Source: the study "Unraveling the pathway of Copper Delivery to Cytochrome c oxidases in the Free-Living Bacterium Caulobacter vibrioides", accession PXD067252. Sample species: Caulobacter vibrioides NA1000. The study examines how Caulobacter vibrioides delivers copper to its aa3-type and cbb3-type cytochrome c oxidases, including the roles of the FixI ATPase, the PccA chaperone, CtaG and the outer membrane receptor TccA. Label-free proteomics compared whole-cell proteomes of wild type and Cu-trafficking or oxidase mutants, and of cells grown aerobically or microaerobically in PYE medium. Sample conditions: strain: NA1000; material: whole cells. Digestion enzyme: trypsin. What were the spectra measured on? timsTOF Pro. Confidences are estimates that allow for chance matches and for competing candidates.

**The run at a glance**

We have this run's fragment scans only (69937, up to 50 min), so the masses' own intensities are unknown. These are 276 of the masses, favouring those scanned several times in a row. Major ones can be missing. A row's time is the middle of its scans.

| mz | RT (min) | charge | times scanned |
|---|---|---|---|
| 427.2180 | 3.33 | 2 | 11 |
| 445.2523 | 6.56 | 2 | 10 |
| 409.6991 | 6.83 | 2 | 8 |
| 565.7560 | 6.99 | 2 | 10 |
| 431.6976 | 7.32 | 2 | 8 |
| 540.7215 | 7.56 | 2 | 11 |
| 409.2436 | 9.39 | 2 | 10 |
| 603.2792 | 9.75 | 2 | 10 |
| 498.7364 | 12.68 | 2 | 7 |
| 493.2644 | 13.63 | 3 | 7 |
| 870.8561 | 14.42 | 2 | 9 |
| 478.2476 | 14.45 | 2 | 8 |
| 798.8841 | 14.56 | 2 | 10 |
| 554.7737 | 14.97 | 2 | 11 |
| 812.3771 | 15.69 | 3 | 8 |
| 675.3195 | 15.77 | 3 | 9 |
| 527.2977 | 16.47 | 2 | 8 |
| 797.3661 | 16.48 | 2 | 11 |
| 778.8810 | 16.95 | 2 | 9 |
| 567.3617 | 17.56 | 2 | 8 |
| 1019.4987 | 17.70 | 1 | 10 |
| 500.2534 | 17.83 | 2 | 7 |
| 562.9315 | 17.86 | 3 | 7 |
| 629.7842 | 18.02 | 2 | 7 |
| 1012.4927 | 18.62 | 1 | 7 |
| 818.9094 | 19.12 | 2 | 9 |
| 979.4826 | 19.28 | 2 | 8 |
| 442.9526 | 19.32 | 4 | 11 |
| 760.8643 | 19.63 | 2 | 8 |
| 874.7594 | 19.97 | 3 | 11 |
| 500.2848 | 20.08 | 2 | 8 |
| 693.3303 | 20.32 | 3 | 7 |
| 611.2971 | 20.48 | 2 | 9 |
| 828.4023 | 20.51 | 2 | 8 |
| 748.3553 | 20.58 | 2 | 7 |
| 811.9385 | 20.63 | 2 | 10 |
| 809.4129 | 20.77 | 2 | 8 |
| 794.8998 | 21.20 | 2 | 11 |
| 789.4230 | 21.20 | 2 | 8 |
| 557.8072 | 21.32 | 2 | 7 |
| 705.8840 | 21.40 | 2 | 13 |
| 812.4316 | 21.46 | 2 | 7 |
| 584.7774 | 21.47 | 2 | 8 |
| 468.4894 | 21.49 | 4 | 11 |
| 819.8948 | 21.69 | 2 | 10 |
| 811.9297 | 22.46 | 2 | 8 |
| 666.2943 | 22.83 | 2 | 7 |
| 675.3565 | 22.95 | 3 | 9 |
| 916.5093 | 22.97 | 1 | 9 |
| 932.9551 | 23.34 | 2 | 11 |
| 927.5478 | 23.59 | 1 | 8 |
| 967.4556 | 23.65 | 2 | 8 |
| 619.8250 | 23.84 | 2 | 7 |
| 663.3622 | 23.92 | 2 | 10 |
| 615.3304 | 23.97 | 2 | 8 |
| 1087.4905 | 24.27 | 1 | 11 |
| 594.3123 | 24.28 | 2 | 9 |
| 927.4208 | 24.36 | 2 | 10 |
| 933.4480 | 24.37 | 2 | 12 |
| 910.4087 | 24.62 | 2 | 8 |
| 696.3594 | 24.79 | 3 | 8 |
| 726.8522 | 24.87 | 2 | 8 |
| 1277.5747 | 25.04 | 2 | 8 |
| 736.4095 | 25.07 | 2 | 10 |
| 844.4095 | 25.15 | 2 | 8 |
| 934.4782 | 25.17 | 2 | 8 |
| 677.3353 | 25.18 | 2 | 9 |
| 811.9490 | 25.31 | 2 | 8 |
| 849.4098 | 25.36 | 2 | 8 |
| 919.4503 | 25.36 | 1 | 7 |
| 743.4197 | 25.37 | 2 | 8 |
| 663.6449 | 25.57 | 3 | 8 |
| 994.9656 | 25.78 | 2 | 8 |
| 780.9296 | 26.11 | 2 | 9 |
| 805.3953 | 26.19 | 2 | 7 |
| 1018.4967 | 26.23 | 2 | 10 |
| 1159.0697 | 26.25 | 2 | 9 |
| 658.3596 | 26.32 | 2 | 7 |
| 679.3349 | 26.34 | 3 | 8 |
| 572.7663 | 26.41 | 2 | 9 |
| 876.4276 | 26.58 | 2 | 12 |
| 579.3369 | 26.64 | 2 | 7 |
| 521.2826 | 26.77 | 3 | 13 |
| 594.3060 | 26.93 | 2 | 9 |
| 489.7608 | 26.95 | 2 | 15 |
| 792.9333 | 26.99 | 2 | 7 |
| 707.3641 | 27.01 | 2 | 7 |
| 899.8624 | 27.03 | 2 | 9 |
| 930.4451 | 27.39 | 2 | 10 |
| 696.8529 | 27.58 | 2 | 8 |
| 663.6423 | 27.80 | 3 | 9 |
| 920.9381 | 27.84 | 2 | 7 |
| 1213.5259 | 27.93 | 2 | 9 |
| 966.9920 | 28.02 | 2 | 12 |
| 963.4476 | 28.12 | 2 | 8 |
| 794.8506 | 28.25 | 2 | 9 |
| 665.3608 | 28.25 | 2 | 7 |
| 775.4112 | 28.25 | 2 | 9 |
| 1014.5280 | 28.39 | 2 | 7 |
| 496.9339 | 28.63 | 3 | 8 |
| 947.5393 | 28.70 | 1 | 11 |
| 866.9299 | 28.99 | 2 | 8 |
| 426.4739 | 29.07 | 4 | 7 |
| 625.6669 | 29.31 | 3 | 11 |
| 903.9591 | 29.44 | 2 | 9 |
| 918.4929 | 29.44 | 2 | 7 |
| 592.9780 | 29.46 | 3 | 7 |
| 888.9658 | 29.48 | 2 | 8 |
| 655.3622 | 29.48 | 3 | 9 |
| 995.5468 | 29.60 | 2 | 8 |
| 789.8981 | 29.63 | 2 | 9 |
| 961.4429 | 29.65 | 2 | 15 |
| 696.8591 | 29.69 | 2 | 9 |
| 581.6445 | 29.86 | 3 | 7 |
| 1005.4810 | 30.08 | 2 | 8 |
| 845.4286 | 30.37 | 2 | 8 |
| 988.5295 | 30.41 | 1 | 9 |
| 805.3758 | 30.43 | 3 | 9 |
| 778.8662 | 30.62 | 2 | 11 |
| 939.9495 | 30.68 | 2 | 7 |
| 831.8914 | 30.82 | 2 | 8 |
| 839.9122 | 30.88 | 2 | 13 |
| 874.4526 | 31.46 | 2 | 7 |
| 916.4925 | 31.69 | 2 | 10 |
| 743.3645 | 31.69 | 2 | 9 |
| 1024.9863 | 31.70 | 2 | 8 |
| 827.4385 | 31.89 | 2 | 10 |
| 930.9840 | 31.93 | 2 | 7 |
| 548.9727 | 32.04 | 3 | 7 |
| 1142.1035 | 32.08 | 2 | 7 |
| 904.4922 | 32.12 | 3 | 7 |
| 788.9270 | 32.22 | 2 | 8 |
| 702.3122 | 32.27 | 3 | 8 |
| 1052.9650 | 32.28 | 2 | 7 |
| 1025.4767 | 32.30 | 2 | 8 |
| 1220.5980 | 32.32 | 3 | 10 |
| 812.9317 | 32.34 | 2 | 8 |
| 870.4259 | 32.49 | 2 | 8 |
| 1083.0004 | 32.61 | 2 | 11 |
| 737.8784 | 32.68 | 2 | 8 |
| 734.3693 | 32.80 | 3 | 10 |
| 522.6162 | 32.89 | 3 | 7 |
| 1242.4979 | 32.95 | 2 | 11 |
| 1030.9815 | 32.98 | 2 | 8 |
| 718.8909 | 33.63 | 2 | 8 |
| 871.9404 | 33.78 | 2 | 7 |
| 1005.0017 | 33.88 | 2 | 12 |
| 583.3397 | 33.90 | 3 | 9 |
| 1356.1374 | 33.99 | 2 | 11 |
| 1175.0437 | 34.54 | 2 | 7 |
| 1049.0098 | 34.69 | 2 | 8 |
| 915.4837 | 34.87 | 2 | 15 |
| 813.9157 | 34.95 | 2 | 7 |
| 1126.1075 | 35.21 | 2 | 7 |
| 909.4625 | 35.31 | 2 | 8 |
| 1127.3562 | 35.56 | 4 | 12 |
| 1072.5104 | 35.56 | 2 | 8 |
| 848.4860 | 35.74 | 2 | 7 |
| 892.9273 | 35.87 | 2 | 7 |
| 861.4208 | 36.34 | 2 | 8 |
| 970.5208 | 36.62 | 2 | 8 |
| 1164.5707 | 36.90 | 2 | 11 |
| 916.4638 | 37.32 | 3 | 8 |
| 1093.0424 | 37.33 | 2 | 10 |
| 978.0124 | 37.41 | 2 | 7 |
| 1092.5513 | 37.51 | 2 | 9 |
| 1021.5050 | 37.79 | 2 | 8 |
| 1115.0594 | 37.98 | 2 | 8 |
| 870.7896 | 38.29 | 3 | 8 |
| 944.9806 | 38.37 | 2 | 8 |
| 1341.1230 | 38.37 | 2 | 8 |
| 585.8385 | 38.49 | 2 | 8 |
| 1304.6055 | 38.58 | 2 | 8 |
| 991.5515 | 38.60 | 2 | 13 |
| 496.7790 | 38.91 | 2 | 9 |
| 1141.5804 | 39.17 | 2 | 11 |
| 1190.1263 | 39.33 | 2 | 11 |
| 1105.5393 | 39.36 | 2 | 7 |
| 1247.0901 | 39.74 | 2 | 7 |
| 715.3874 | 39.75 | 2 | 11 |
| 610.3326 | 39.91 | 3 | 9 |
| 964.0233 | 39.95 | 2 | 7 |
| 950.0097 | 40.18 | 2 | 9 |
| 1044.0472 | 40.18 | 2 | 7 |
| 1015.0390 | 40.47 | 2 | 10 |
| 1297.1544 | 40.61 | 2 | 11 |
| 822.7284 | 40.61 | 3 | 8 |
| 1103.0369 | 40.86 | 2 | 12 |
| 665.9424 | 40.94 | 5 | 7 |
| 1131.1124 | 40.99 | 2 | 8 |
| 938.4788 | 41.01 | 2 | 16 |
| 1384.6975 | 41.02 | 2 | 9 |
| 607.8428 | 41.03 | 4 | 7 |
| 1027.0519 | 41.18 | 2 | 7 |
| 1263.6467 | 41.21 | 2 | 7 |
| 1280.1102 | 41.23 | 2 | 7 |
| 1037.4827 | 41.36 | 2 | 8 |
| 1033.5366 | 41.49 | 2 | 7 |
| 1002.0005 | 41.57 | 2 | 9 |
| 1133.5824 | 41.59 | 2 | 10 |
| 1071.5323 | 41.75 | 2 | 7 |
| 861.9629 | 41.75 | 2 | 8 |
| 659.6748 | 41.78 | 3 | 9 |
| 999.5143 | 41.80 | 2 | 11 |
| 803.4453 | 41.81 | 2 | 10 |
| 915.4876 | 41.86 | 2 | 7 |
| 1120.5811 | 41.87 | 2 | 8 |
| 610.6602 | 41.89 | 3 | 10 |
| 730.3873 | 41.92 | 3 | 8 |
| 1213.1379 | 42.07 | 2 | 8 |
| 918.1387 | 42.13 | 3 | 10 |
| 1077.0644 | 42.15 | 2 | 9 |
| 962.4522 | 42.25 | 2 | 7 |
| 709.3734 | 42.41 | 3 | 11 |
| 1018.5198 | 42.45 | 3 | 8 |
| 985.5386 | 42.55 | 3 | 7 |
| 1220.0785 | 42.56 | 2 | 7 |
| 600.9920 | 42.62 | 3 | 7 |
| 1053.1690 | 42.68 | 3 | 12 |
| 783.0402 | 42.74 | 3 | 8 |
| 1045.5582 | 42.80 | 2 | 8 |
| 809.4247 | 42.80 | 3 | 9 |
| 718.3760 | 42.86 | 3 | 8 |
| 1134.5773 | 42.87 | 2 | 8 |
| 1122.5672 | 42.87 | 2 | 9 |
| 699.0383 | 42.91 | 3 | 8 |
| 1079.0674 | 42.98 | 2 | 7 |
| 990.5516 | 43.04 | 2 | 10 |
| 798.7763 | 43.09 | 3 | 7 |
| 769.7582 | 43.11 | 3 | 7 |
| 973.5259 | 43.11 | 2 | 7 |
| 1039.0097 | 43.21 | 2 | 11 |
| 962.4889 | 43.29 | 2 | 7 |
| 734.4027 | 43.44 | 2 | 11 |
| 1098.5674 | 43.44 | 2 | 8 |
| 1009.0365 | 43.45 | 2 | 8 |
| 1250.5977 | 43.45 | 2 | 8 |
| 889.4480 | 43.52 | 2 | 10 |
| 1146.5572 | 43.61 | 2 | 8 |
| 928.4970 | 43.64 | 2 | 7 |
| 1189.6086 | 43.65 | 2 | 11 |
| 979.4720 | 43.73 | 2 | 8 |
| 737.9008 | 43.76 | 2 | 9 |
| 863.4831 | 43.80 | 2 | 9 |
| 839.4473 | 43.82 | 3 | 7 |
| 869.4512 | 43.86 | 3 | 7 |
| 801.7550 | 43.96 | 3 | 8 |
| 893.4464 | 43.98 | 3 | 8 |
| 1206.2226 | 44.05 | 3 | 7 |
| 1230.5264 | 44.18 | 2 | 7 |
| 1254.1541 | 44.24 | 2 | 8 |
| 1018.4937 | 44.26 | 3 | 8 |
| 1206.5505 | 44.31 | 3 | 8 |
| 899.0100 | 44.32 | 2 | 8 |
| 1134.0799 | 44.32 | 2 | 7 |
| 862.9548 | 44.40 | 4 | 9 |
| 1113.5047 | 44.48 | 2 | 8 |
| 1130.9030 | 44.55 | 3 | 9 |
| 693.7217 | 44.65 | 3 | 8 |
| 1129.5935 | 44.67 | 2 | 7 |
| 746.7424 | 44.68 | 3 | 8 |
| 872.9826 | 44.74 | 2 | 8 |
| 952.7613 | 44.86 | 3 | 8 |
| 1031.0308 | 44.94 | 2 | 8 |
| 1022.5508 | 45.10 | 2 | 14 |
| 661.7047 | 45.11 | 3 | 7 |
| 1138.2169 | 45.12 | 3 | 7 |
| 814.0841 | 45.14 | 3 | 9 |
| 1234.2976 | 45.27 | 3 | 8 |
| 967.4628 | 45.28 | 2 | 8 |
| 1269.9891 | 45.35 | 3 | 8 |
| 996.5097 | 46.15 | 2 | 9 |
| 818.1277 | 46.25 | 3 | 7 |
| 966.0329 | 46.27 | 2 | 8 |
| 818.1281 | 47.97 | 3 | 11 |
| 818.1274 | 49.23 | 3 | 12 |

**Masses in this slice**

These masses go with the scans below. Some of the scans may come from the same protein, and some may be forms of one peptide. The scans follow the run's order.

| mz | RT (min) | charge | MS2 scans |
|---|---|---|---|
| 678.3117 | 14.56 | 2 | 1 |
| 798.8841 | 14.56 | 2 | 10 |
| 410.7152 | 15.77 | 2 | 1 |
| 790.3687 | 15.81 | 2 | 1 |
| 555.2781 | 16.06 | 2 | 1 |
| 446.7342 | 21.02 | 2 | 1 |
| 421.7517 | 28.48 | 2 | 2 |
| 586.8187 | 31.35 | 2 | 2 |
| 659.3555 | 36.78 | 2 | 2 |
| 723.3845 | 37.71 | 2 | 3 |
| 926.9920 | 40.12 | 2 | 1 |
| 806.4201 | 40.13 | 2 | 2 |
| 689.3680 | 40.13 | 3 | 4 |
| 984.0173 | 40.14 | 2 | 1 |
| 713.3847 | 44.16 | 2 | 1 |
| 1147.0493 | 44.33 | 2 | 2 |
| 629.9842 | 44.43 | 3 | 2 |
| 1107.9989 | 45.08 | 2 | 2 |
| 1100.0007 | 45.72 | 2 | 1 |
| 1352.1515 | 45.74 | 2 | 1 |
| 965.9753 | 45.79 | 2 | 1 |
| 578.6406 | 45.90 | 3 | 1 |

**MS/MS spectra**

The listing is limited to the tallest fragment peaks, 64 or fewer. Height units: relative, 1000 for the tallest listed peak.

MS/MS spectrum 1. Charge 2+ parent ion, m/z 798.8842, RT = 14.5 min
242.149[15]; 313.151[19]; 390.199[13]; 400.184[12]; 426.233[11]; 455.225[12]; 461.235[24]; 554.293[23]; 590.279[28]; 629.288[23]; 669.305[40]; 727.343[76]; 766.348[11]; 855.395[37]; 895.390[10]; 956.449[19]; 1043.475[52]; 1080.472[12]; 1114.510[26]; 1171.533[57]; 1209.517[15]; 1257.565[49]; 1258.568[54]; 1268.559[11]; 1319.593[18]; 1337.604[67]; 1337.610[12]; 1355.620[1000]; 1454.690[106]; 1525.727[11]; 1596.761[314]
Peptide: AAVPSGASTGAHEANEK (prob. 99%)
Peaks accounted for:
m/z 390.199: y3
m/z 461.235: y4
m/z 590.279: y5
m/z 727.343: y6
m/z 855.395: y8
m/z 956.449: y9
m/z 1043.475: y10
m/z 1114.510: y11
m/z 1171.533: y12
m/z 1258.568: y13
m/z 1355.620: y14
m/z 1454.690: y15
m/z 1525.727: y16
m/z 242.149: b3
m/z 426.233: b5
m/z 554.293: b7
m/z 1337.610: y14-H2O
m/z 669.305: y14-H2O²⁺
m/z 1596.761: prec
m/z 313.151: int. PSGA
m/z 400.184: int. PSGAS

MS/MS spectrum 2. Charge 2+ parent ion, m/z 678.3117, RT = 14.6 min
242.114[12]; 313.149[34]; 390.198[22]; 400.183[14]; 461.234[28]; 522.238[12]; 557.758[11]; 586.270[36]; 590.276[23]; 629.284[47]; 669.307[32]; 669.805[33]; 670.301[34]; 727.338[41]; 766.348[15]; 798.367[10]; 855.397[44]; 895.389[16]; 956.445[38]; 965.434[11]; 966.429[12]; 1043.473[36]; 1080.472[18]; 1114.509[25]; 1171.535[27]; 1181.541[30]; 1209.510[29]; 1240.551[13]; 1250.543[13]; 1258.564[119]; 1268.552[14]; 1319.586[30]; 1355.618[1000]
Relative to scan 1, this peptide measures about 241.14 Da lighter. The peaks in common include that scan's y5, y6, y8, y9, y10, y11, y12 and y13. Moved by the same mass: scan 1's b7 to 313.149 (b4 here).
Peptide: PSGASTGAHEANEK (prob. 99%)
Peaks accounted for:
m/z 390.198: y3
m/z 461.234: y4
m/z 590.276: y5
m/z 727.338: y6
m/z 798.367: y7
m/z 855.397: y8
m/z 956.445: y9
m/z 1043.473: y10
m/z 522.238: y10²⁺
m/z 1114.509: y11
m/z 557.758: y11²⁺
m/z 1171.535: y12
m/z 586.270: y12²⁺
m/z 1258.564: y13
m/z 242.114: b3
m/z 313.149: b4
m/z 400.183: b5
m/z 629.284: b8
m/z 766.348: b9
m/z 895.389: b10
m/z 966.429: b11
m/z 1080.472: b12
m/z 1209.510: b13
m/z 1240.551: y13-H2O
m/z 669.307: prec-H2O²⁺
m/z 669.805: prec-NH3²⁺
m/z 1355.618: prec
m/z 670.301: prec-NH3²⁺ 13C

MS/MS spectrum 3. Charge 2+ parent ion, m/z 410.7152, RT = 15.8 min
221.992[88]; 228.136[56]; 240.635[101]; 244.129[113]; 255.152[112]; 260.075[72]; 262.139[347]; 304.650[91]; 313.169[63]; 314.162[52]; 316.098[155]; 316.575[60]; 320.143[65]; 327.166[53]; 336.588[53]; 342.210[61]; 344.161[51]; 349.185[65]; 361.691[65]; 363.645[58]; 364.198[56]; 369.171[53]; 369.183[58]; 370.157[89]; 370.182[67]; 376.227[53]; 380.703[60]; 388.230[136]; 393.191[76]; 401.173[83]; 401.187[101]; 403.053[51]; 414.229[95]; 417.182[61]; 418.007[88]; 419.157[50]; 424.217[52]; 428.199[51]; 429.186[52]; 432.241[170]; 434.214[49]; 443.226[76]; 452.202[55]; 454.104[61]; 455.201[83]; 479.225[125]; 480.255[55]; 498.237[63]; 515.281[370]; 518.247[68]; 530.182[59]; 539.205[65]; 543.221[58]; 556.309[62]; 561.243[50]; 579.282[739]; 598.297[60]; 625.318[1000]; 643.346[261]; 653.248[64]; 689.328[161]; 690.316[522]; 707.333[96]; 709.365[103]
Peptide: LQM(ox)GLDK (prob. 99%)
Peaks accounted for:
m/z 262.139: y2
m/z 432.241: y4
m/z 579.282: y5
m/z 707.333: y6
m/z 244.129: y2-H2O
m/z 414.229: y4-H2O
m/z 515.281: y5-CH4SO
m/z 643.346: y6-CH4SO
m/z 689.328: y6-H2O
m/z 690.316: y6-NH3
m/z 428.199: b4-H2O
m/z 429.186: b4-NH3

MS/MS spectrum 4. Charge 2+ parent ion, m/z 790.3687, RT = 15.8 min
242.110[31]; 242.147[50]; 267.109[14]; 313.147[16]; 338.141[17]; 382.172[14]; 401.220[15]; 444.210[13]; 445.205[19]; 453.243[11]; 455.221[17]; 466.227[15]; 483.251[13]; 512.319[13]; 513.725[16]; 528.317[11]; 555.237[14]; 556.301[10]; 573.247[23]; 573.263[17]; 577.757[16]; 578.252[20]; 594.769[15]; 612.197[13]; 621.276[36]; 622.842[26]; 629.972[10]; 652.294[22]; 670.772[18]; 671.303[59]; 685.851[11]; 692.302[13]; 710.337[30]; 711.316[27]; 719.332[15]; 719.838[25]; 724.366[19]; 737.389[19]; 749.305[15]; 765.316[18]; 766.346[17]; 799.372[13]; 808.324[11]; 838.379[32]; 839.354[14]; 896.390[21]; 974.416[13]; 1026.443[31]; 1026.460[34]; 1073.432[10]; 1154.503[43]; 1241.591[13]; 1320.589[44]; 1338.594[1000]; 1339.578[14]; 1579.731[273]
Against scan 1, the neutral mass is about 17.03 Da lighter. Shared peaks include that scan's b3. Moved by the same mass: scan 1's y4 to 444.210, y5 to 573.247, y8 to 838.379, y10 to 1026.443, y12 to 1154.503.
Peptide: AAVPSGASTGAHEAN(-nh3)EK (prob. 70%)
Peaks accounted for:
m/z 444.210: y4
m/z 573.247: y5
m/z 838.379: y8
m/z 1026.443: y10
m/z 513.725: y10²⁺
m/z 1154.503: y12
m/z 577.757: y12²⁺
m/z 621.276: y13²⁺
m/z 1338.594: y14
m/z 719.332: y15²⁺
m/z 242.147: b3
m/z 483.251: b6
m/z 555.237: y5-H2O
m/z 692.302: y6-H2O
m/z 1320.589: y14-H2O
m/z 710.337: y15-H2O²⁺
m/z 724.366: b9-H2O
m/z 1579.731: prec
m/z 267.109: int. HE
m/z 719.838: y15²⁺ 13C

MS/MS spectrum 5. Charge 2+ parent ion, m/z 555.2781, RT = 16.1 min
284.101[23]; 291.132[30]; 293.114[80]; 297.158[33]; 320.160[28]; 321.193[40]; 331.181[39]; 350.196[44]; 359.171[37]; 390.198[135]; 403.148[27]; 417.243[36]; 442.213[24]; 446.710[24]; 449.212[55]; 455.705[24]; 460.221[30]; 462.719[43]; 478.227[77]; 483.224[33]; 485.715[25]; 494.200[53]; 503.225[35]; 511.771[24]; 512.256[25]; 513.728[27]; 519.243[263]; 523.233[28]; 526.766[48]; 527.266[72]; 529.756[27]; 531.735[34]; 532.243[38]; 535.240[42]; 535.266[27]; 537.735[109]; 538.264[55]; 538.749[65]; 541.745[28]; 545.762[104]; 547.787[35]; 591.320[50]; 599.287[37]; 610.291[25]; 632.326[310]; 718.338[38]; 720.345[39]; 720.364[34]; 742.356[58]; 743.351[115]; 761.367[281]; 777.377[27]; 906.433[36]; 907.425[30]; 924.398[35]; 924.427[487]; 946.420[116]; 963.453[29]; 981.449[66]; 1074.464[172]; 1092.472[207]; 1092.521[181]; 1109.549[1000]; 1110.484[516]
Peptide: GKYELEGEGK (prob. 99%)
Peaks accounted for:
m/z 390.198: y4
m/z 519.243: y5
m/z 632.326: y6
m/z 761.367: y7
m/z 924.427: y8
m/z 462.719: y8²⁺
m/z 526.766: y9²⁺
m/z 478.227: b4
m/z 591.320: b5
m/z 720.364: b6
m/z 777.377: b7
m/z 906.433: b8
m/z 963.453: b9
m/z 743.351: y7-H2O
m/z 331.181: b3-H2O
m/z 460.221: b4-H2O
m/z 946.420: b9-NH3
m/z 321.193: a3
m/z 1109.549: prec
m/z 535.240: int. YELE

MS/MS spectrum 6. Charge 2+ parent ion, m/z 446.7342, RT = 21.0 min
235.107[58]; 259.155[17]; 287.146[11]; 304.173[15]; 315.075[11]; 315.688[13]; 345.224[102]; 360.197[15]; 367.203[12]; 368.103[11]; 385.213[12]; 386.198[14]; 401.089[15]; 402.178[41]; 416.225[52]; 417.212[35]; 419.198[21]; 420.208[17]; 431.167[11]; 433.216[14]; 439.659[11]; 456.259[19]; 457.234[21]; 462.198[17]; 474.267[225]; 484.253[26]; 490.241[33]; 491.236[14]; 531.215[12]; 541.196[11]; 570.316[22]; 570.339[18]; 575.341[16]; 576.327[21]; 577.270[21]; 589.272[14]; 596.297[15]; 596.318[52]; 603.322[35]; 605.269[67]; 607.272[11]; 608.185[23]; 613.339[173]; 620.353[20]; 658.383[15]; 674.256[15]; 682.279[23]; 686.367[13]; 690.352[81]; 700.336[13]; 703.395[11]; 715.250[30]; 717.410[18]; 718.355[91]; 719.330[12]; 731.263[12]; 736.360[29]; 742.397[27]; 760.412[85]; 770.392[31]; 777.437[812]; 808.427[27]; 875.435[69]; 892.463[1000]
Peptide: DFREGLR (prob. 99%)
Peaks accounted for:
m/z 345.224: y3
m/z 474.267: y4
m/z 315.688: y5²⁺
m/z 777.437: y6
m/z 605.269: b5
m/z 718.355: b6
m/z 456.259: y4-H2O
m/z 613.339: y5-NH3
m/z 760.412: y6-NH3
m/z 402.178: b3-NH3
m/z 531.215: b4-NH3
m/z 700.336: b6-H2O
m/z 235.107: a2
m/z 577.270: a5
m/z 690.352: a6
m/z 892.463: prec
m/z 433.216: int. FRE
m/z 490.241: int. FREG

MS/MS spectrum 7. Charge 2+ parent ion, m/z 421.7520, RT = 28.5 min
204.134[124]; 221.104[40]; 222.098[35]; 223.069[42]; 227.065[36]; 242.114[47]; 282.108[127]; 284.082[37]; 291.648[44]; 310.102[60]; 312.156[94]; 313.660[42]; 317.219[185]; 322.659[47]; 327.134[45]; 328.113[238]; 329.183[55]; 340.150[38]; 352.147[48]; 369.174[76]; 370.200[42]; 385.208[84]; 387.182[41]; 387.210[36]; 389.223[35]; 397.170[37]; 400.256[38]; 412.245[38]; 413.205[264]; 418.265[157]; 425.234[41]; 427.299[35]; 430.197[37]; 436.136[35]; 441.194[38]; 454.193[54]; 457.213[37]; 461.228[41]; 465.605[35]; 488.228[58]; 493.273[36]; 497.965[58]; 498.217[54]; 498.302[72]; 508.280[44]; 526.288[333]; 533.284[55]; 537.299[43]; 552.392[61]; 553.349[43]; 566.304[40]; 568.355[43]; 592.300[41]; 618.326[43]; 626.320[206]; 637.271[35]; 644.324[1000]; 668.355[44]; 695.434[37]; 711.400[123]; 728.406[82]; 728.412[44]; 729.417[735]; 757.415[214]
Peptide: LLT(-h2o)DTLGK (prob. 85%)
Peaks accounted for:
m/z 204.134: y2
m/z 317.219: y3
m/z 418.265: y4
m/z 533.284: y5
m/z 729.417: y7
m/z 425.234: b4
m/z 526.288: b5
m/z 400.256: y4-H2O
m/z 711.400: y7-H2O
m/z 508.280: b5-H2O
m/z 312.156: int. LT(-h2o)D
m/z 413.205: int. LT(-h2o)DT

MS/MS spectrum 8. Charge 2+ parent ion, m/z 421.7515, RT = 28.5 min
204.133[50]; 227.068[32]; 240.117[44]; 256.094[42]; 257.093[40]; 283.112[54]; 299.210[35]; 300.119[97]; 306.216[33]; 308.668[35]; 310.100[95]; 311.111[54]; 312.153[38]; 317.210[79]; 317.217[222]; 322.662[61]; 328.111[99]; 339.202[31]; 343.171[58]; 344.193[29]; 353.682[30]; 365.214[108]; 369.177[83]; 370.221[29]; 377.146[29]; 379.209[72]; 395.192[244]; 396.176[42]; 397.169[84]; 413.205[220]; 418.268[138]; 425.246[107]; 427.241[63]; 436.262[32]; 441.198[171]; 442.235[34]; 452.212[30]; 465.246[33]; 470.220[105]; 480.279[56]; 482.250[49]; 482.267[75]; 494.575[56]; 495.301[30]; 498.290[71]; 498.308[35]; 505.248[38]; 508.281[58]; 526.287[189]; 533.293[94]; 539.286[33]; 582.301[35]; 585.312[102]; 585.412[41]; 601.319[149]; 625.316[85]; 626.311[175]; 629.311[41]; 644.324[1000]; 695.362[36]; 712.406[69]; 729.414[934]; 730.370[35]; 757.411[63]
The same precursor as scan 7 and at about the same time. Recurring here: that scan's b4, b5, y2, y3, y4, y5 and y7.
Peptide: LLT(-h2o)DTLGK (prob. 90%)
Peaks accounted for:
m/z 204.133: y2
m/z 317.217: y3
m/z 418.268: y4
m/z 533.293: y5
m/z 308.668: y6²⁺
m/z 729.414: y7
m/z 365.214: y7²⁺
m/z 425.246: b4
m/z 526.287: b5
m/z 299.210: y3-H2O
m/z 508.281: b5-H2O
m/z 498.290: a5
m/z 300.119: int. T(-h2o)DT
m/z 312.153: int. LT(-h2o)D
m/z 413.205: int. LT(-h2o)DT

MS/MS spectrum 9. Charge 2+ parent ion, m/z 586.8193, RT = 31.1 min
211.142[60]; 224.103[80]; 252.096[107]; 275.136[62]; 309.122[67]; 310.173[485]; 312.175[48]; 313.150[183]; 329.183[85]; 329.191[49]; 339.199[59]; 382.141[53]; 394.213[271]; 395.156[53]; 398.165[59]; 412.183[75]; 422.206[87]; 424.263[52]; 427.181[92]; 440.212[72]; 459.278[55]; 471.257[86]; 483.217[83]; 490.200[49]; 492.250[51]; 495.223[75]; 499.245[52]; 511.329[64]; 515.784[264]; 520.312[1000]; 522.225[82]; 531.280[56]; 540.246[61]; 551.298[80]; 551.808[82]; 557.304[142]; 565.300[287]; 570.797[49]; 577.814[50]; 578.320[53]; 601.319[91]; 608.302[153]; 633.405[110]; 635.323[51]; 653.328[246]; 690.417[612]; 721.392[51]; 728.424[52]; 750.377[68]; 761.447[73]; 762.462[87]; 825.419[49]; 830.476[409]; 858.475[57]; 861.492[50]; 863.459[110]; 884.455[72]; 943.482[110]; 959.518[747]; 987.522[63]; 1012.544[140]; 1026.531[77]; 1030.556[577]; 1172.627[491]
Peptide: AAAES(-h2o)AGLPLYK (prob. 90%)
Peaks accounted for:
m/z 310.173: y2
m/z 520.312: y4
m/z 633.405: y5
m/z 690.417: y6
m/z 761.447: y7
m/z 830.476: y8
m/z 959.518: y9
m/z 1030.556: y10
m/z 515.784: y10²⁺
m/z 551.298: y11²⁺
m/z 412.183: b5
m/z 483.217: b6
m/z 540.246: b7
m/z 653.328: b8
m/z 750.377: b9
m/z 863.459: b10
m/z 1026.531: b11
m/z 471.257: y9-H2O²⁺
m/z 1012.544: y10-H2O
m/z 522.225: b7-H2O
m/z 635.323: b8-H2O
m/z 577.814: prec-H2O²⁺
m/z 1172.627: prec
m/z 211.142: int. LP
m/z 578.320: prec-H2O²⁺ 13C

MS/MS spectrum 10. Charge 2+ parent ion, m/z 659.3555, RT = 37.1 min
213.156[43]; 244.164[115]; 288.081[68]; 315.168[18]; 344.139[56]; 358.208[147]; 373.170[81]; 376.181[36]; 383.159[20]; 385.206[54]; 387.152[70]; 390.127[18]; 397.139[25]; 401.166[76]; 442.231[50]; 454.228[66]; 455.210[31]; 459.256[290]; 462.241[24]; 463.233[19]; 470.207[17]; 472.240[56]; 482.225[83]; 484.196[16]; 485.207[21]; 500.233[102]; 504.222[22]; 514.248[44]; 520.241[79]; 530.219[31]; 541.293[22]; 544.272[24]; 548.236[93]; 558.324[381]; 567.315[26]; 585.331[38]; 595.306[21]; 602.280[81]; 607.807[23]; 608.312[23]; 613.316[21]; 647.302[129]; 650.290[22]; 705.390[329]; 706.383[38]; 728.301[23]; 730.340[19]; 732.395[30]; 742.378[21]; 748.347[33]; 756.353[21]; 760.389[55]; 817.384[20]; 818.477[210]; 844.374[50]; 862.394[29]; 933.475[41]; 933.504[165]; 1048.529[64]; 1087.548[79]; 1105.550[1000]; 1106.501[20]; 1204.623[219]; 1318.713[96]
Peptide: LVGDDLFVTNPK (prob. 99%)
Peaks accounted for:
m/z 244.164: y2
m/z 358.208: y3
m/z 459.256: y4
m/z 558.324: y5
m/z 705.390: y6
m/z 818.477: y7
m/z 933.504: y8
m/z 1048.529: y9
m/z 1105.550: y10
m/z 1204.623: y11
m/z 213.156: b2
m/z 385.206: b4
m/z 500.233: b5
m/z 613.316: b6
m/z 760.389: b7
m/z 442.231: y4-NH3
m/z 541.293: y5-NH3
m/z 1087.548: y10-H2O
m/z 544.272: y10-H2O²⁺
m/z 482.225: b5-H2O
m/z 595.306: b6-H2O
m/z 742.378: b7-H2O
m/z 472.240: a5
m/z 732.395: a7
m/z 288.081: int. GDD
m/z 315.168: int. VTN
m/z 387.152: int. VGDD
m/z 401.166: int. GDDL

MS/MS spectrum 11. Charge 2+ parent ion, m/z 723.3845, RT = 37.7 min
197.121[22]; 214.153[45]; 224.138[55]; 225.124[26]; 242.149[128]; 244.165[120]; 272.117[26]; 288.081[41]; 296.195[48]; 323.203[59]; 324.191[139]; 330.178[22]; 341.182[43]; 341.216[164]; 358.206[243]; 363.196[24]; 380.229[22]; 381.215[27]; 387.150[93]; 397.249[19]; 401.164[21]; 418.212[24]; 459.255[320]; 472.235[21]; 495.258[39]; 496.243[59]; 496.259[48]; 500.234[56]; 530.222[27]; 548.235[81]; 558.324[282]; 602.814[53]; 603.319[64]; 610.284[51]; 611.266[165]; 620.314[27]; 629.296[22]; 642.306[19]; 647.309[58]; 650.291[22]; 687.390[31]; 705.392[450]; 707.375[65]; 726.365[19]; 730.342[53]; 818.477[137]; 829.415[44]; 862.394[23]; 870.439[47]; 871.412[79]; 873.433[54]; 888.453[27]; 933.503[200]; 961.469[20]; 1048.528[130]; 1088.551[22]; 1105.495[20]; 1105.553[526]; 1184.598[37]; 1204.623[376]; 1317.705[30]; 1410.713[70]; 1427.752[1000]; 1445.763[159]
Compared with scan 10, the neutral mass is about 128.06 Da heavier. Shared peaks include scan 10's y4, y5, y6, y7, y8, y9, y10 and y11. Moved by the same mass: scan 10's b2 to 341.216 (b3 here), b7 to 888.453 (b8 here).
Peptide: QLVGDDLFVTNPK (prob. 99%)
Peaks accounted for:
m/z 244.165: y2
m/z 358.206: y3
m/z 459.255: y4
m/z 558.324: y5
m/z 705.392: y6
m/z 818.477: y7
m/z 933.503: y8
m/z 1048.528: y9
m/z 1105.553: y10
m/z 1204.623: y11
m/z 602.814: y11²⁺
m/z 1317.705: y12
m/z 242.149: b2
m/z 341.216: b3
m/z 888.453: b8
m/z 1088.551: b10
m/z 341.182: y3-NH3
m/z 224.138: b2-H2O
m/z 225.124: b2-NH3
m/z 323.203: b3-H2O
m/z 324.191: b3-NH3
m/z 380.229: b4-H2O
m/z 381.215: b4-NH3
m/z 495.258: b5-H2O
m/z 496.243: b5-NH3
m/z 610.284: b6-H2O
m/z 611.266: b6-NH3
m/z 870.439: b8-H2O
m/z 871.412: b8-NH3
m/z 1184.598: b11-H2O
m/z 214.153: a2
m/z 1445.763: prec
m/z 288.081: int. GDD
m/z 387.150: int. VGDD
m/z 401.164: int. GDDL
m/z 603.319: y11²⁺ 13C

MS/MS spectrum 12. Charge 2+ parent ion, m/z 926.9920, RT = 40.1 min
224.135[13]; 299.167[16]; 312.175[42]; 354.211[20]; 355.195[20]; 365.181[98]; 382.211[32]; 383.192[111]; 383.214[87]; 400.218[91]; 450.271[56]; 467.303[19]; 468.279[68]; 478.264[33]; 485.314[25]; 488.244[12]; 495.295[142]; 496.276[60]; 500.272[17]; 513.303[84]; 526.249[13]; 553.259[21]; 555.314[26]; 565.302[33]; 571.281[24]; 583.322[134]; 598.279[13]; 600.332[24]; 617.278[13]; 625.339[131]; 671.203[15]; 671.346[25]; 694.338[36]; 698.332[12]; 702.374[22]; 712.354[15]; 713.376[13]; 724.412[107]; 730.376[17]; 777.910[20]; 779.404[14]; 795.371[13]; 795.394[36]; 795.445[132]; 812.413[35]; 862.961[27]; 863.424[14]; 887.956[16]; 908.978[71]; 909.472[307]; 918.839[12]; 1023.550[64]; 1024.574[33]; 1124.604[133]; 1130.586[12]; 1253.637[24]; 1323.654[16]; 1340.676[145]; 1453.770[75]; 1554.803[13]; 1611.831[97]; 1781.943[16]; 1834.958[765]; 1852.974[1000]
Peptide: QIGTLSETIDAVELAHR (prob. 99%)
Peaks accounted for:
m/z 312.175: y2
m/z 383.214: y3
m/z 625.339: y5
m/z 724.412: y6
m/z 795.445: y7
m/z 1023.550: y9
m/z 1124.604: y10
m/z 1253.637: y11
m/z 1340.676: y12
m/z 1453.770: y13
m/z 1554.803: y14
m/z 777.910: y14²⁺
m/z 1611.831: y15
m/z 862.961: y16²⁺
m/z 299.167: b3
m/z 400.218: b4
m/z 513.303: b5
m/z 600.332: b6
m/z 1323.654: y12-NH3
m/z 224.135: b2-H2O
m/z 382.211: b4-H2O
m/z 383.192: b4-NH3
m/z 495.295: b5-H2O
m/z 496.276: b5-NH3
m/z 712.354: b7-NH3
m/z 812.413: b8-H2O
m/z 1852.974: prec

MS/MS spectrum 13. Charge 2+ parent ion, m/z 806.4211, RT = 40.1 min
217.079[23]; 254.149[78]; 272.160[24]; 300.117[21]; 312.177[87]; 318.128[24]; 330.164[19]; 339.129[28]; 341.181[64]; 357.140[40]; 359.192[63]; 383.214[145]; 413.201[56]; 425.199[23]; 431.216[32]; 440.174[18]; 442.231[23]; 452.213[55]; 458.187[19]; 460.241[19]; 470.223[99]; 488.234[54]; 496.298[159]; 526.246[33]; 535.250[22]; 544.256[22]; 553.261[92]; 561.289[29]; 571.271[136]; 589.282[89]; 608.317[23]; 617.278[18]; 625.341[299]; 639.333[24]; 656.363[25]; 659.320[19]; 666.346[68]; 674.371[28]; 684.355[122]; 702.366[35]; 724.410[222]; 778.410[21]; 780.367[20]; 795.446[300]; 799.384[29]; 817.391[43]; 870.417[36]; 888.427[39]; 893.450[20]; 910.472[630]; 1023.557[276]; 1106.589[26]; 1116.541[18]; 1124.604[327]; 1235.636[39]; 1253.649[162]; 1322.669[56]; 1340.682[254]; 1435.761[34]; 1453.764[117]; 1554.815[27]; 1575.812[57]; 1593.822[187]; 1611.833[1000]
Compared with scan 12, this peptide measures about 241.14 Da lighter. Shared peaks include that scan's y6, y7, y9, y10, y11, y12, y13 and y14. Moved by the same mass: that scan's b5 to 272.160 (b3 here), b6 to 359.192 (b4 here).
Peptide: GTLSETIDAVELAHR (prob. 99%)
Peaks accounted for:
m/z 312.177: y2
m/z 383.214: y3
m/z 496.298: y4
m/z 625.341: y5
m/z 724.410: y6
m/z 795.446: y7
m/z 910.472: y8
m/z 1023.557: y9
m/z 1124.604: y10
m/z 1253.649: y11
m/z 1340.682: y12
m/z 1453.764: y13
m/z 1554.815: y14
m/z 272.160: b3
m/z 359.192: b4
m/z 488.234: b5
m/z 589.282: b6
m/z 702.366: b7
m/z 817.391: b8
m/z 888.427: b9
m/z 1116.541: b11
m/z 608.317: y5-NH3
m/z 893.450: y8-NH3
m/z 1106.589: y10-H2O
m/z 1235.636: y11-H2O
m/z 1322.669: y12-H2O
m/z 1435.761: y13-H2O
m/z 254.149: b3-H2O
m/z 341.181: b4-H2O
m/z 470.223: b5-H2O
m/z 571.271: b6-H2O
m/z 684.355: b7-H2O
m/z 799.384: b8-H2O
m/z 870.417: b9-H2O
m/z 460.241: a5
m/z 561.289: a6
m/z 674.371: a7
m/z 1611.833: prec
m/z 300.117: int. SET-H2O
m/z 318.128: int. SET
m/z 330.164: int. LSE
m/z 431.216: int. TLSE

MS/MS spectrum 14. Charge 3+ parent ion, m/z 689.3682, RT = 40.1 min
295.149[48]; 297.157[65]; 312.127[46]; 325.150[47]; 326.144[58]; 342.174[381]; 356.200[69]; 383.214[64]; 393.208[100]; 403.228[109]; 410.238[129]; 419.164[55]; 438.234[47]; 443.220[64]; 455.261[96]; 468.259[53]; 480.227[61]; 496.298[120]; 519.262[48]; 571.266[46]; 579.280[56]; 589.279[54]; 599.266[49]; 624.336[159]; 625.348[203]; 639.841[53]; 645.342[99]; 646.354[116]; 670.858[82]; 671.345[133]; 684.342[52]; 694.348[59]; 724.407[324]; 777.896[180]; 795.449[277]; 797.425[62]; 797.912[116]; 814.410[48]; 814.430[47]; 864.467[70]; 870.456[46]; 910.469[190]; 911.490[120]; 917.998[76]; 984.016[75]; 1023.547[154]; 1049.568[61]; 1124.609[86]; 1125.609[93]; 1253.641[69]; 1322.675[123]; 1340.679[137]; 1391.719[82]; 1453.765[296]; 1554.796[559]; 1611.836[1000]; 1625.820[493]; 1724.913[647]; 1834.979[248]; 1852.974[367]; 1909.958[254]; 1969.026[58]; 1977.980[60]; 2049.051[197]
Compared with scan 12, this peptide measures about 213.11 Da heavier. The peaks in common include that scan's y9, y10, y11, y12, y13, y14, y14²⁺ and y15.
Peptide: VNQIGTLSETIDAVELAHR (prob. 99%)
Peaks accounted for:
m/z 383.214: y3
m/z 496.298: y4
m/z 625.348: y5
m/z 724.407: y6
m/z 795.449: y7
m/z 910.469: y8
m/z 1023.547: y9
m/z 1124.609: y10
m/z 1253.641: y11
m/z 1340.679: y12
m/z 1453.765: y13
m/z 1554.796: y14
m/z 777.896: y14²⁺
m/z 1611.836: y15
m/z 1724.913: y16
m/z 1852.974: y17
m/z 984.016: y18²⁺
m/z 342.174: b3
m/z 455.261: b4
m/z 295.149: y2-NH3
m/z 1322.675: y12-H2O
m/z 797.425: y15-H2O²⁺
m/z 797.912: y15-NH3²⁺
m/z 1834.979: y17-H2O
m/z 917.998: y17-H2O²⁺
m/z 325.150: b3-NH3
m/z 438.234: b4-NH3
m/z 1125.609: y10 13C

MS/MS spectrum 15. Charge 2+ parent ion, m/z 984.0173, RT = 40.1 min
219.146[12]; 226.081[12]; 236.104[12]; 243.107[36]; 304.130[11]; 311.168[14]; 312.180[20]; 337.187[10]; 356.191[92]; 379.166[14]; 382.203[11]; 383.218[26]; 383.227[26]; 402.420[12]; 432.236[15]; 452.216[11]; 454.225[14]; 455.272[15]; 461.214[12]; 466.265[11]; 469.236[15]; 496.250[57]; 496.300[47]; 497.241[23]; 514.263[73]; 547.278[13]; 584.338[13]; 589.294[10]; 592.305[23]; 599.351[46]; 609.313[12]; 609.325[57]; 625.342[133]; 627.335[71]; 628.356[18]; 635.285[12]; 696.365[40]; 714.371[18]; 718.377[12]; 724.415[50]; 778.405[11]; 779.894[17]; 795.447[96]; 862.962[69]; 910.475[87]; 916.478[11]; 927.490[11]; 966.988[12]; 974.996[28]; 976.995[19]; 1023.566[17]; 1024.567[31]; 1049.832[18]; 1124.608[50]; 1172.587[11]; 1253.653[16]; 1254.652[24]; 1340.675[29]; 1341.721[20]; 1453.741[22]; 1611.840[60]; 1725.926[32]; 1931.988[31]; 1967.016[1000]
Relative to scan 14, this peptide measures about 99.06 Da lighter. Recurring here: that scan's y7, y8, y9, y10, y11, y12, y13 and y15. Shifted by that mass: scan 14's b3 to 243.107 (b2 here), b4 to 356.191 (b3 here).
Peptide: NQIGTLSETIDAVELAHR (prob. 99%)
Peaks accounted for:
m/z 312.180: y2
m/z 383.218: y3
m/z 496.300: y4
m/z 625.342: y5
m/z 724.415: y6
m/z 795.447: y7
m/z 910.475: y8
m/z 1023.566: y9
m/z 1124.608: y10
m/z 1253.653: y11
m/z 1340.675: y12
m/z 1453.741: y13
m/z 1611.840: y15
m/z 862.962: y16²⁺
m/z 243.107: b2
m/z 356.191: b3
m/z 514.263: b5
m/z 627.335: b6
m/z 714.371: b7
m/z 1172.587: b11
m/z 718.377: y13-H2O²⁺
m/z 226.081: b2-NH3
m/z 496.250: b5-H2O
m/z 497.241: b5-NH3
m/z 609.325: b6-H2O
m/z 696.365: b7-H2O
m/z 599.351: a6
m/z 974.996: prec-H2O²⁺
m/z 1967.016: prec
m/z 1254.652: y11 13C

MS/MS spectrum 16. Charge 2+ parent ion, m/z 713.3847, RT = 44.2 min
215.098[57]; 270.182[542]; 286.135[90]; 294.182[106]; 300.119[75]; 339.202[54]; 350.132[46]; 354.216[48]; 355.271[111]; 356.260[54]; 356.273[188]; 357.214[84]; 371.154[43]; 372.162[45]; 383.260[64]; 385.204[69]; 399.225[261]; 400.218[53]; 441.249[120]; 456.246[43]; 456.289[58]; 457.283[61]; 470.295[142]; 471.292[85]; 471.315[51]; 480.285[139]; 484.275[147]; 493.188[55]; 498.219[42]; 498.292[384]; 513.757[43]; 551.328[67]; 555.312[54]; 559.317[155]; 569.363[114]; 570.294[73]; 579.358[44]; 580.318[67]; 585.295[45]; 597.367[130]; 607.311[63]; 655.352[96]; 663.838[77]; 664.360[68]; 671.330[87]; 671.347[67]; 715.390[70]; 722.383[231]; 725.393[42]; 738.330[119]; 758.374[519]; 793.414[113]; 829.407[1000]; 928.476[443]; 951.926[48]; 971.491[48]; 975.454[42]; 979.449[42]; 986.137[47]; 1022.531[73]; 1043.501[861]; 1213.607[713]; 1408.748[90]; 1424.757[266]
Peptide: VLGLDVASTEFFK (prob. 99%)
Peaks accounted for:
m/z 294.182: y2
m/z 441.249: y3
m/z 570.294: y4
m/z 671.347: y5
m/z 758.374: y6
m/z 829.407: y7
m/z 928.476: y8
m/z 1043.501: y9
m/z 1213.607: y11
m/z 607.311: y11²⁺
m/z 663.838: y12²⁺
m/z 270.182: b3
m/z 383.260: b4
m/z 498.292: b5
m/z 597.367: b6
m/z 480.285: b5-H2O
m/z 579.358: b6-H2O
m/z 355.271: a4
m/z 470.295: a5
m/z 569.363: a6
m/z 399.225: int. LGLD

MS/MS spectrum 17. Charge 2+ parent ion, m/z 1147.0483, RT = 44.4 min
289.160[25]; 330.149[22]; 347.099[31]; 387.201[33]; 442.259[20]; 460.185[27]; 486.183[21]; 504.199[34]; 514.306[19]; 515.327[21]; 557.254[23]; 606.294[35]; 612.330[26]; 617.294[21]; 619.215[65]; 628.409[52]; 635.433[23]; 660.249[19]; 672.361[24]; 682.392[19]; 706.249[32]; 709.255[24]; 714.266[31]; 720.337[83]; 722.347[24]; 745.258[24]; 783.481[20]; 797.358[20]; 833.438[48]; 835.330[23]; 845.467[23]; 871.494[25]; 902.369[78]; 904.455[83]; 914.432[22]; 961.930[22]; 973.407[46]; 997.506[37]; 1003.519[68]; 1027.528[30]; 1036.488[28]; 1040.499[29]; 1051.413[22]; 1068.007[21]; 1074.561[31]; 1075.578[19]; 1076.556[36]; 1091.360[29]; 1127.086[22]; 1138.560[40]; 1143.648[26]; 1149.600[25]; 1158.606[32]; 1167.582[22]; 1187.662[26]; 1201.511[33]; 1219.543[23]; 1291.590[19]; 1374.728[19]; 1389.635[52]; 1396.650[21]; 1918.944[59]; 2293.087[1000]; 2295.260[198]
Peptide: SGETEDSTIADLAVALNC(cam)GQ(deam)IK (prob. 75%); else SGETEDSTIADLAVALN(deam)C(cam)GQIK (prob. 5%)
Fragments explained for the first candidate:
m/z 606.294: y5
m/z 720.337: y6
m/z 904.455: y8
m/z 1003.519: y9
m/z 1074.561: y10
m/z 1187.662: y11
m/z 1918.944: y18
m/z 504.199: b5
m/z 619.215: b6
m/z 706.249: b7
m/z 1219.543: b12
m/z 1389.635: b14
m/z 486.183: b5-H2O
m/z 902.369: b9-H2O
m/z 973.407: b10-H2O
m/z 1201.511: b12-H2O
m/z 2293.087: prec
m/z 460.185: int. C(cam)GQ(deam)I

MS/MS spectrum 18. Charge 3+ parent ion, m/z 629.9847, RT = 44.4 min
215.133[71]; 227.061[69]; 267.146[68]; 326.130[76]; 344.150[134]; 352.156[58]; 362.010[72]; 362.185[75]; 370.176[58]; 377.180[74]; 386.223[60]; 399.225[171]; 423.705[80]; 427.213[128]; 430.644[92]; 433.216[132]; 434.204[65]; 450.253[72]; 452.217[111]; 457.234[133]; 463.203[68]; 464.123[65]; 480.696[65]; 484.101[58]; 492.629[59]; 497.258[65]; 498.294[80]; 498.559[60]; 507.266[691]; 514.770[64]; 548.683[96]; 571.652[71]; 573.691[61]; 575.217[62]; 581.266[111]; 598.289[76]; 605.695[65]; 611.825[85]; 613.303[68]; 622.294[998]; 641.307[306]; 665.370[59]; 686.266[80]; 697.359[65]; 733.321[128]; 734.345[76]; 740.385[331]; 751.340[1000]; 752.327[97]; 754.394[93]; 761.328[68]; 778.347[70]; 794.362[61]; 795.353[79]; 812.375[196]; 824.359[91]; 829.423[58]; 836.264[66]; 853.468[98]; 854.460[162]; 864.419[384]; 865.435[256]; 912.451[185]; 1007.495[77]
Peptide: GNPTVEVDVILEDGAFGR (prob. 99%)
Peaks accounted for:
m/z 450.253: y4
m/z 507.266: y5
m/z 622.294: y6
m/z 751.340: y7
m/z 864.419: y8
m/z 370.176: b4
m/z 598.289: b6
m/z 697.359: b7
m/z 812.375: b8
m/z 362.185: y3-NH3
m/z 433.216: y4-NH3
m/z 733.321: y7-H2O
m/z 423.705: y8-H2O²⁺
m/z 352.156: b4-H2O
m/z 452.217: b5-NH3
m/z 581.266: b6-NH3
m/z 794.362: b8-H2O
m/z 795.353: b8-NH3
m/z 1007.495: b10-NH3

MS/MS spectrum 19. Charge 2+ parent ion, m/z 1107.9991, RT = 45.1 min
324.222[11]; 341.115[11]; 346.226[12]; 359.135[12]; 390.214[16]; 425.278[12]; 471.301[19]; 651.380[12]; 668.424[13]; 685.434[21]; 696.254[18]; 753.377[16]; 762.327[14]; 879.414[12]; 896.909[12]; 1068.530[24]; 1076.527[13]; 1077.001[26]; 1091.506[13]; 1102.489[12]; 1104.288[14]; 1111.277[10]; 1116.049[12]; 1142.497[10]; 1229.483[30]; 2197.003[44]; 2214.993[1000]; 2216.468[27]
Peptide: FPILTIEDGM(ox)AEDDFDGWK (prob. 60%)
Peaks accounted for:
m/z 390.214: y3
m/z 1229.483: y10
m/z 471.301: b4
m/z 685.434: b6
m/z 2214.993: prec

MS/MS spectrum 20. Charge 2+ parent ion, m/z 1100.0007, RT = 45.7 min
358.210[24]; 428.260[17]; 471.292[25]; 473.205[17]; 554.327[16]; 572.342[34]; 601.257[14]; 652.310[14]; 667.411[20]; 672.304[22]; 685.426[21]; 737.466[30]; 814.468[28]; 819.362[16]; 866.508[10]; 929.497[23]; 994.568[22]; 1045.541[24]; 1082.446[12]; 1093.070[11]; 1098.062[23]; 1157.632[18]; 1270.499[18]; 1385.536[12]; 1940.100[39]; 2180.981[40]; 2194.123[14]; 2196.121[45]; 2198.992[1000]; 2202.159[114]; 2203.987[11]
Peptide: FPILTIEDGMAEDDFDGWK (prob. 90%)
Peaks accounted for:
m/z 652.310: y5
m/z 1082.446: y9
m/z 1270.499: y11
m/z 1385.536: y12
m/z 358.210: b3
m/z 471.292: b4
m/z 572.342: b5
m/z 685.426: b6
m/z 814.468: b7
m/z 929.497: b8
m/z 554.327: b5-H2O
m/z 667.411: b6-H2O
m/z 2198.992: prec

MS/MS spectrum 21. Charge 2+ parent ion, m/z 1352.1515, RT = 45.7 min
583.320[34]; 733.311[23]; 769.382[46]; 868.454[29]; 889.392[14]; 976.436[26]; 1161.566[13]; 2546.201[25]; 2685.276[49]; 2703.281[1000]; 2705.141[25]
Peptide: GVQQAVDAVNGEIFDALSGVDAEDQR (prob. 60%)
Peaks accounted for:
m/z 733.311: y6
m/z 889.392: y8
m/z 976.436: y9
m/z 583.320: b6
m/z 769.382: b8
m/z 868.454: b9
m/z 2703.281: prec

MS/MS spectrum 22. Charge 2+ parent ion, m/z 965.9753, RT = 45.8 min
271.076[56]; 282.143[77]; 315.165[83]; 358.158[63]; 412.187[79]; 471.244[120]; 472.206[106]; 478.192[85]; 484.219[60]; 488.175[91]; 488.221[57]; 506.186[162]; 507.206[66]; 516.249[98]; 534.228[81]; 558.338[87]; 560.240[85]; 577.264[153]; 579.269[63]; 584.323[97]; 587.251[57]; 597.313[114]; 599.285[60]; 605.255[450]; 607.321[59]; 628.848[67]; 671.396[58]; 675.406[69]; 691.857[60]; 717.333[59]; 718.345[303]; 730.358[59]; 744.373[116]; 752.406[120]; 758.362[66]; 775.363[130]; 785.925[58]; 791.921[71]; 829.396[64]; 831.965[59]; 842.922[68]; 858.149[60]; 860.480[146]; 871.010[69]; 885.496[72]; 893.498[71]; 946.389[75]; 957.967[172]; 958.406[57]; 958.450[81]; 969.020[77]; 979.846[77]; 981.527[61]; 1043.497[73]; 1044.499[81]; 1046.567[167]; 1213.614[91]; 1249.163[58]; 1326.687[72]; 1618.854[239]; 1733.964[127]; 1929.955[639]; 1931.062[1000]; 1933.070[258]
Against scan 16, the neutral mass is about 505.18 Da heavier. Recurring here: that scan's y6, y7, y9 and y11. Moved by the same mass: scan 16's b3 to 775.363 (b8 here).
Peptide: AGDDFVLGLDVASTEFFK (prob. 90%)
Peaks accounted for:
m/z 758.362: y6
m/z 829.396: y7
m/z 1043.497: y9
m/z 1213.614: y11
m/z 1326.687: y12
m/z 506.186: b5
m/z 605.255: b6
m/z 718.345: b7
m/z 775.363: b8
m/z 488.175: b5-H2O
m/z 587.251: b6-H2O
m/z 478.192: a5
m/z 1044.499: y9 13C

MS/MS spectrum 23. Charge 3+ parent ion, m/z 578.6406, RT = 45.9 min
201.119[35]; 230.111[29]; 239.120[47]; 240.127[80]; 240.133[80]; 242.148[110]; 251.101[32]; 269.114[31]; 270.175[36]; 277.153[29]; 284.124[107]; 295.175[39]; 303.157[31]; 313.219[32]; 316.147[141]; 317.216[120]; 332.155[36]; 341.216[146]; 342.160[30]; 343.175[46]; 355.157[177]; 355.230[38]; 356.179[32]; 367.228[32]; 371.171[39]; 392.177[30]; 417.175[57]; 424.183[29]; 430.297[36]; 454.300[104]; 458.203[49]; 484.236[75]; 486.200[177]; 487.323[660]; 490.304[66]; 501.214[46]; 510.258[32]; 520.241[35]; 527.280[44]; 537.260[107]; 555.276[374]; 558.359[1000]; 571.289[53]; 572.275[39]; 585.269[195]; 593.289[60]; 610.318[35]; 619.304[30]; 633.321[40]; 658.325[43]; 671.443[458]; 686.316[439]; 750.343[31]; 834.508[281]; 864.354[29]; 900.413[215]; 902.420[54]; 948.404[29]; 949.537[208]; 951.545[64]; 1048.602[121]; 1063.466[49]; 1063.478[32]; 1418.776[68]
Peptide: SLDPAAMVDYLAGLVAK (prob. 99%)
Peaks accounted for:
m/z 317.216: y3
m/z 430.297: y4
m/z 487.323: y5
m/z 558.359: y6
m/z 671.443: y7
m/z 834.508: y8
m/z 949.537: y9
m/z 1048.602: y10
m/z 1418.776: y14
m/z 316.147: b3
m/z 484.236: b5
m/z 555.276: b6
m/z 686.316: b7
m/z 900.413: b9
m/z 1063.478: b10
m/z 537.260: b6-H2O
m/z 527.280: a6
m/z 658.325: a7
m/z 240.133: int. PAA
m/z 242.148: int. LAG
m/z 277.153: int. YL
m/z 284.124: int. DPA
m/z 341.216: int. AGLV
m/z 355.157: int. DPAA
m/z 371.171: int. PAAM
m/z 392.177: int. DYL
m/z 585.269: int. PAAMVD

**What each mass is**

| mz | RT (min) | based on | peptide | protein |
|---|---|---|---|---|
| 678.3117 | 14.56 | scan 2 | PSGASTGAHEANEK | eno |
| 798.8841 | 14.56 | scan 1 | AAVPSGASTGAHEANEK | eno |
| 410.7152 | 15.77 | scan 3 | LQM(ox)GLDK | eno |
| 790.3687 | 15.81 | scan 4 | AAVPSGASTGAHEAN(-nh3)EK (uncertain) | eno, if the peptide is right |
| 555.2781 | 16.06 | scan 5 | GKYELEGEGK | eno |
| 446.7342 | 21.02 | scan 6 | DFREGLR | eno |
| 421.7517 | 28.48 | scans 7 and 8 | LLT(-h2o)DTLGK | eno |
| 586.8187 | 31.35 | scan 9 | AAAES(-h2o)AGLPLYK | eno |
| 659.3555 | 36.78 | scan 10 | LVGDDLFVTNPK | eno |
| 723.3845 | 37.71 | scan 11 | QLVGDDLFVTNPK | eno |
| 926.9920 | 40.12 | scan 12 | QIGTLSETIDAVELAHR | eno |
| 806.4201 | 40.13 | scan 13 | GTLSETIDAVELAHR | eno |
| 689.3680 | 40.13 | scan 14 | VNQIGTLSETIDAVELAHR | eno |
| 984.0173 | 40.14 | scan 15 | NQIGTLSETIDAVELAHR | eno |
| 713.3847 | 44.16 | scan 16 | VLGLDVASTEFFK | eno |
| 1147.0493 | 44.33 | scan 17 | SGETEDSTIADLAVALNC(cam)GQ(deam)IK (uncertain) | eno, if the peptide is right |
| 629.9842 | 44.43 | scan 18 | GNPTVEVDVILEDGAFGR | eno |
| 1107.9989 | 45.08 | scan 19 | FPILTIEDGM(ox)AEDDFDGWK (uncertain) | eno, if the peptide is right |
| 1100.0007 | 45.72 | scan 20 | FPILTIEDGMAEDDFDGWK | eno |
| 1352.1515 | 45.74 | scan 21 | GVQQAVDAVNGEIFDALSGVDAEDQR (uncertain) | eno, if the peptide is right |
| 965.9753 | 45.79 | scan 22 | AGDDFVLGLDVASTEFFK | eno |
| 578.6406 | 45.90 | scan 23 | SLDPAAMVDYLAGLVAK | eno |

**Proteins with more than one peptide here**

- Scans 1, 2, 3, 5, 6, 7, 8, 9, 10, 11, 12, 13, 14, 15, 16, 18, 20, 22 and 23: 18 peptides of Enolase (eno, B8GW68). These scans cover residues 17-51, 121-132, 174-180, 233-250, 252-305, 308-320, 322-328 and 338-356 of its 426 residues. Scans 4, 17, 19 and 21 may belong here too.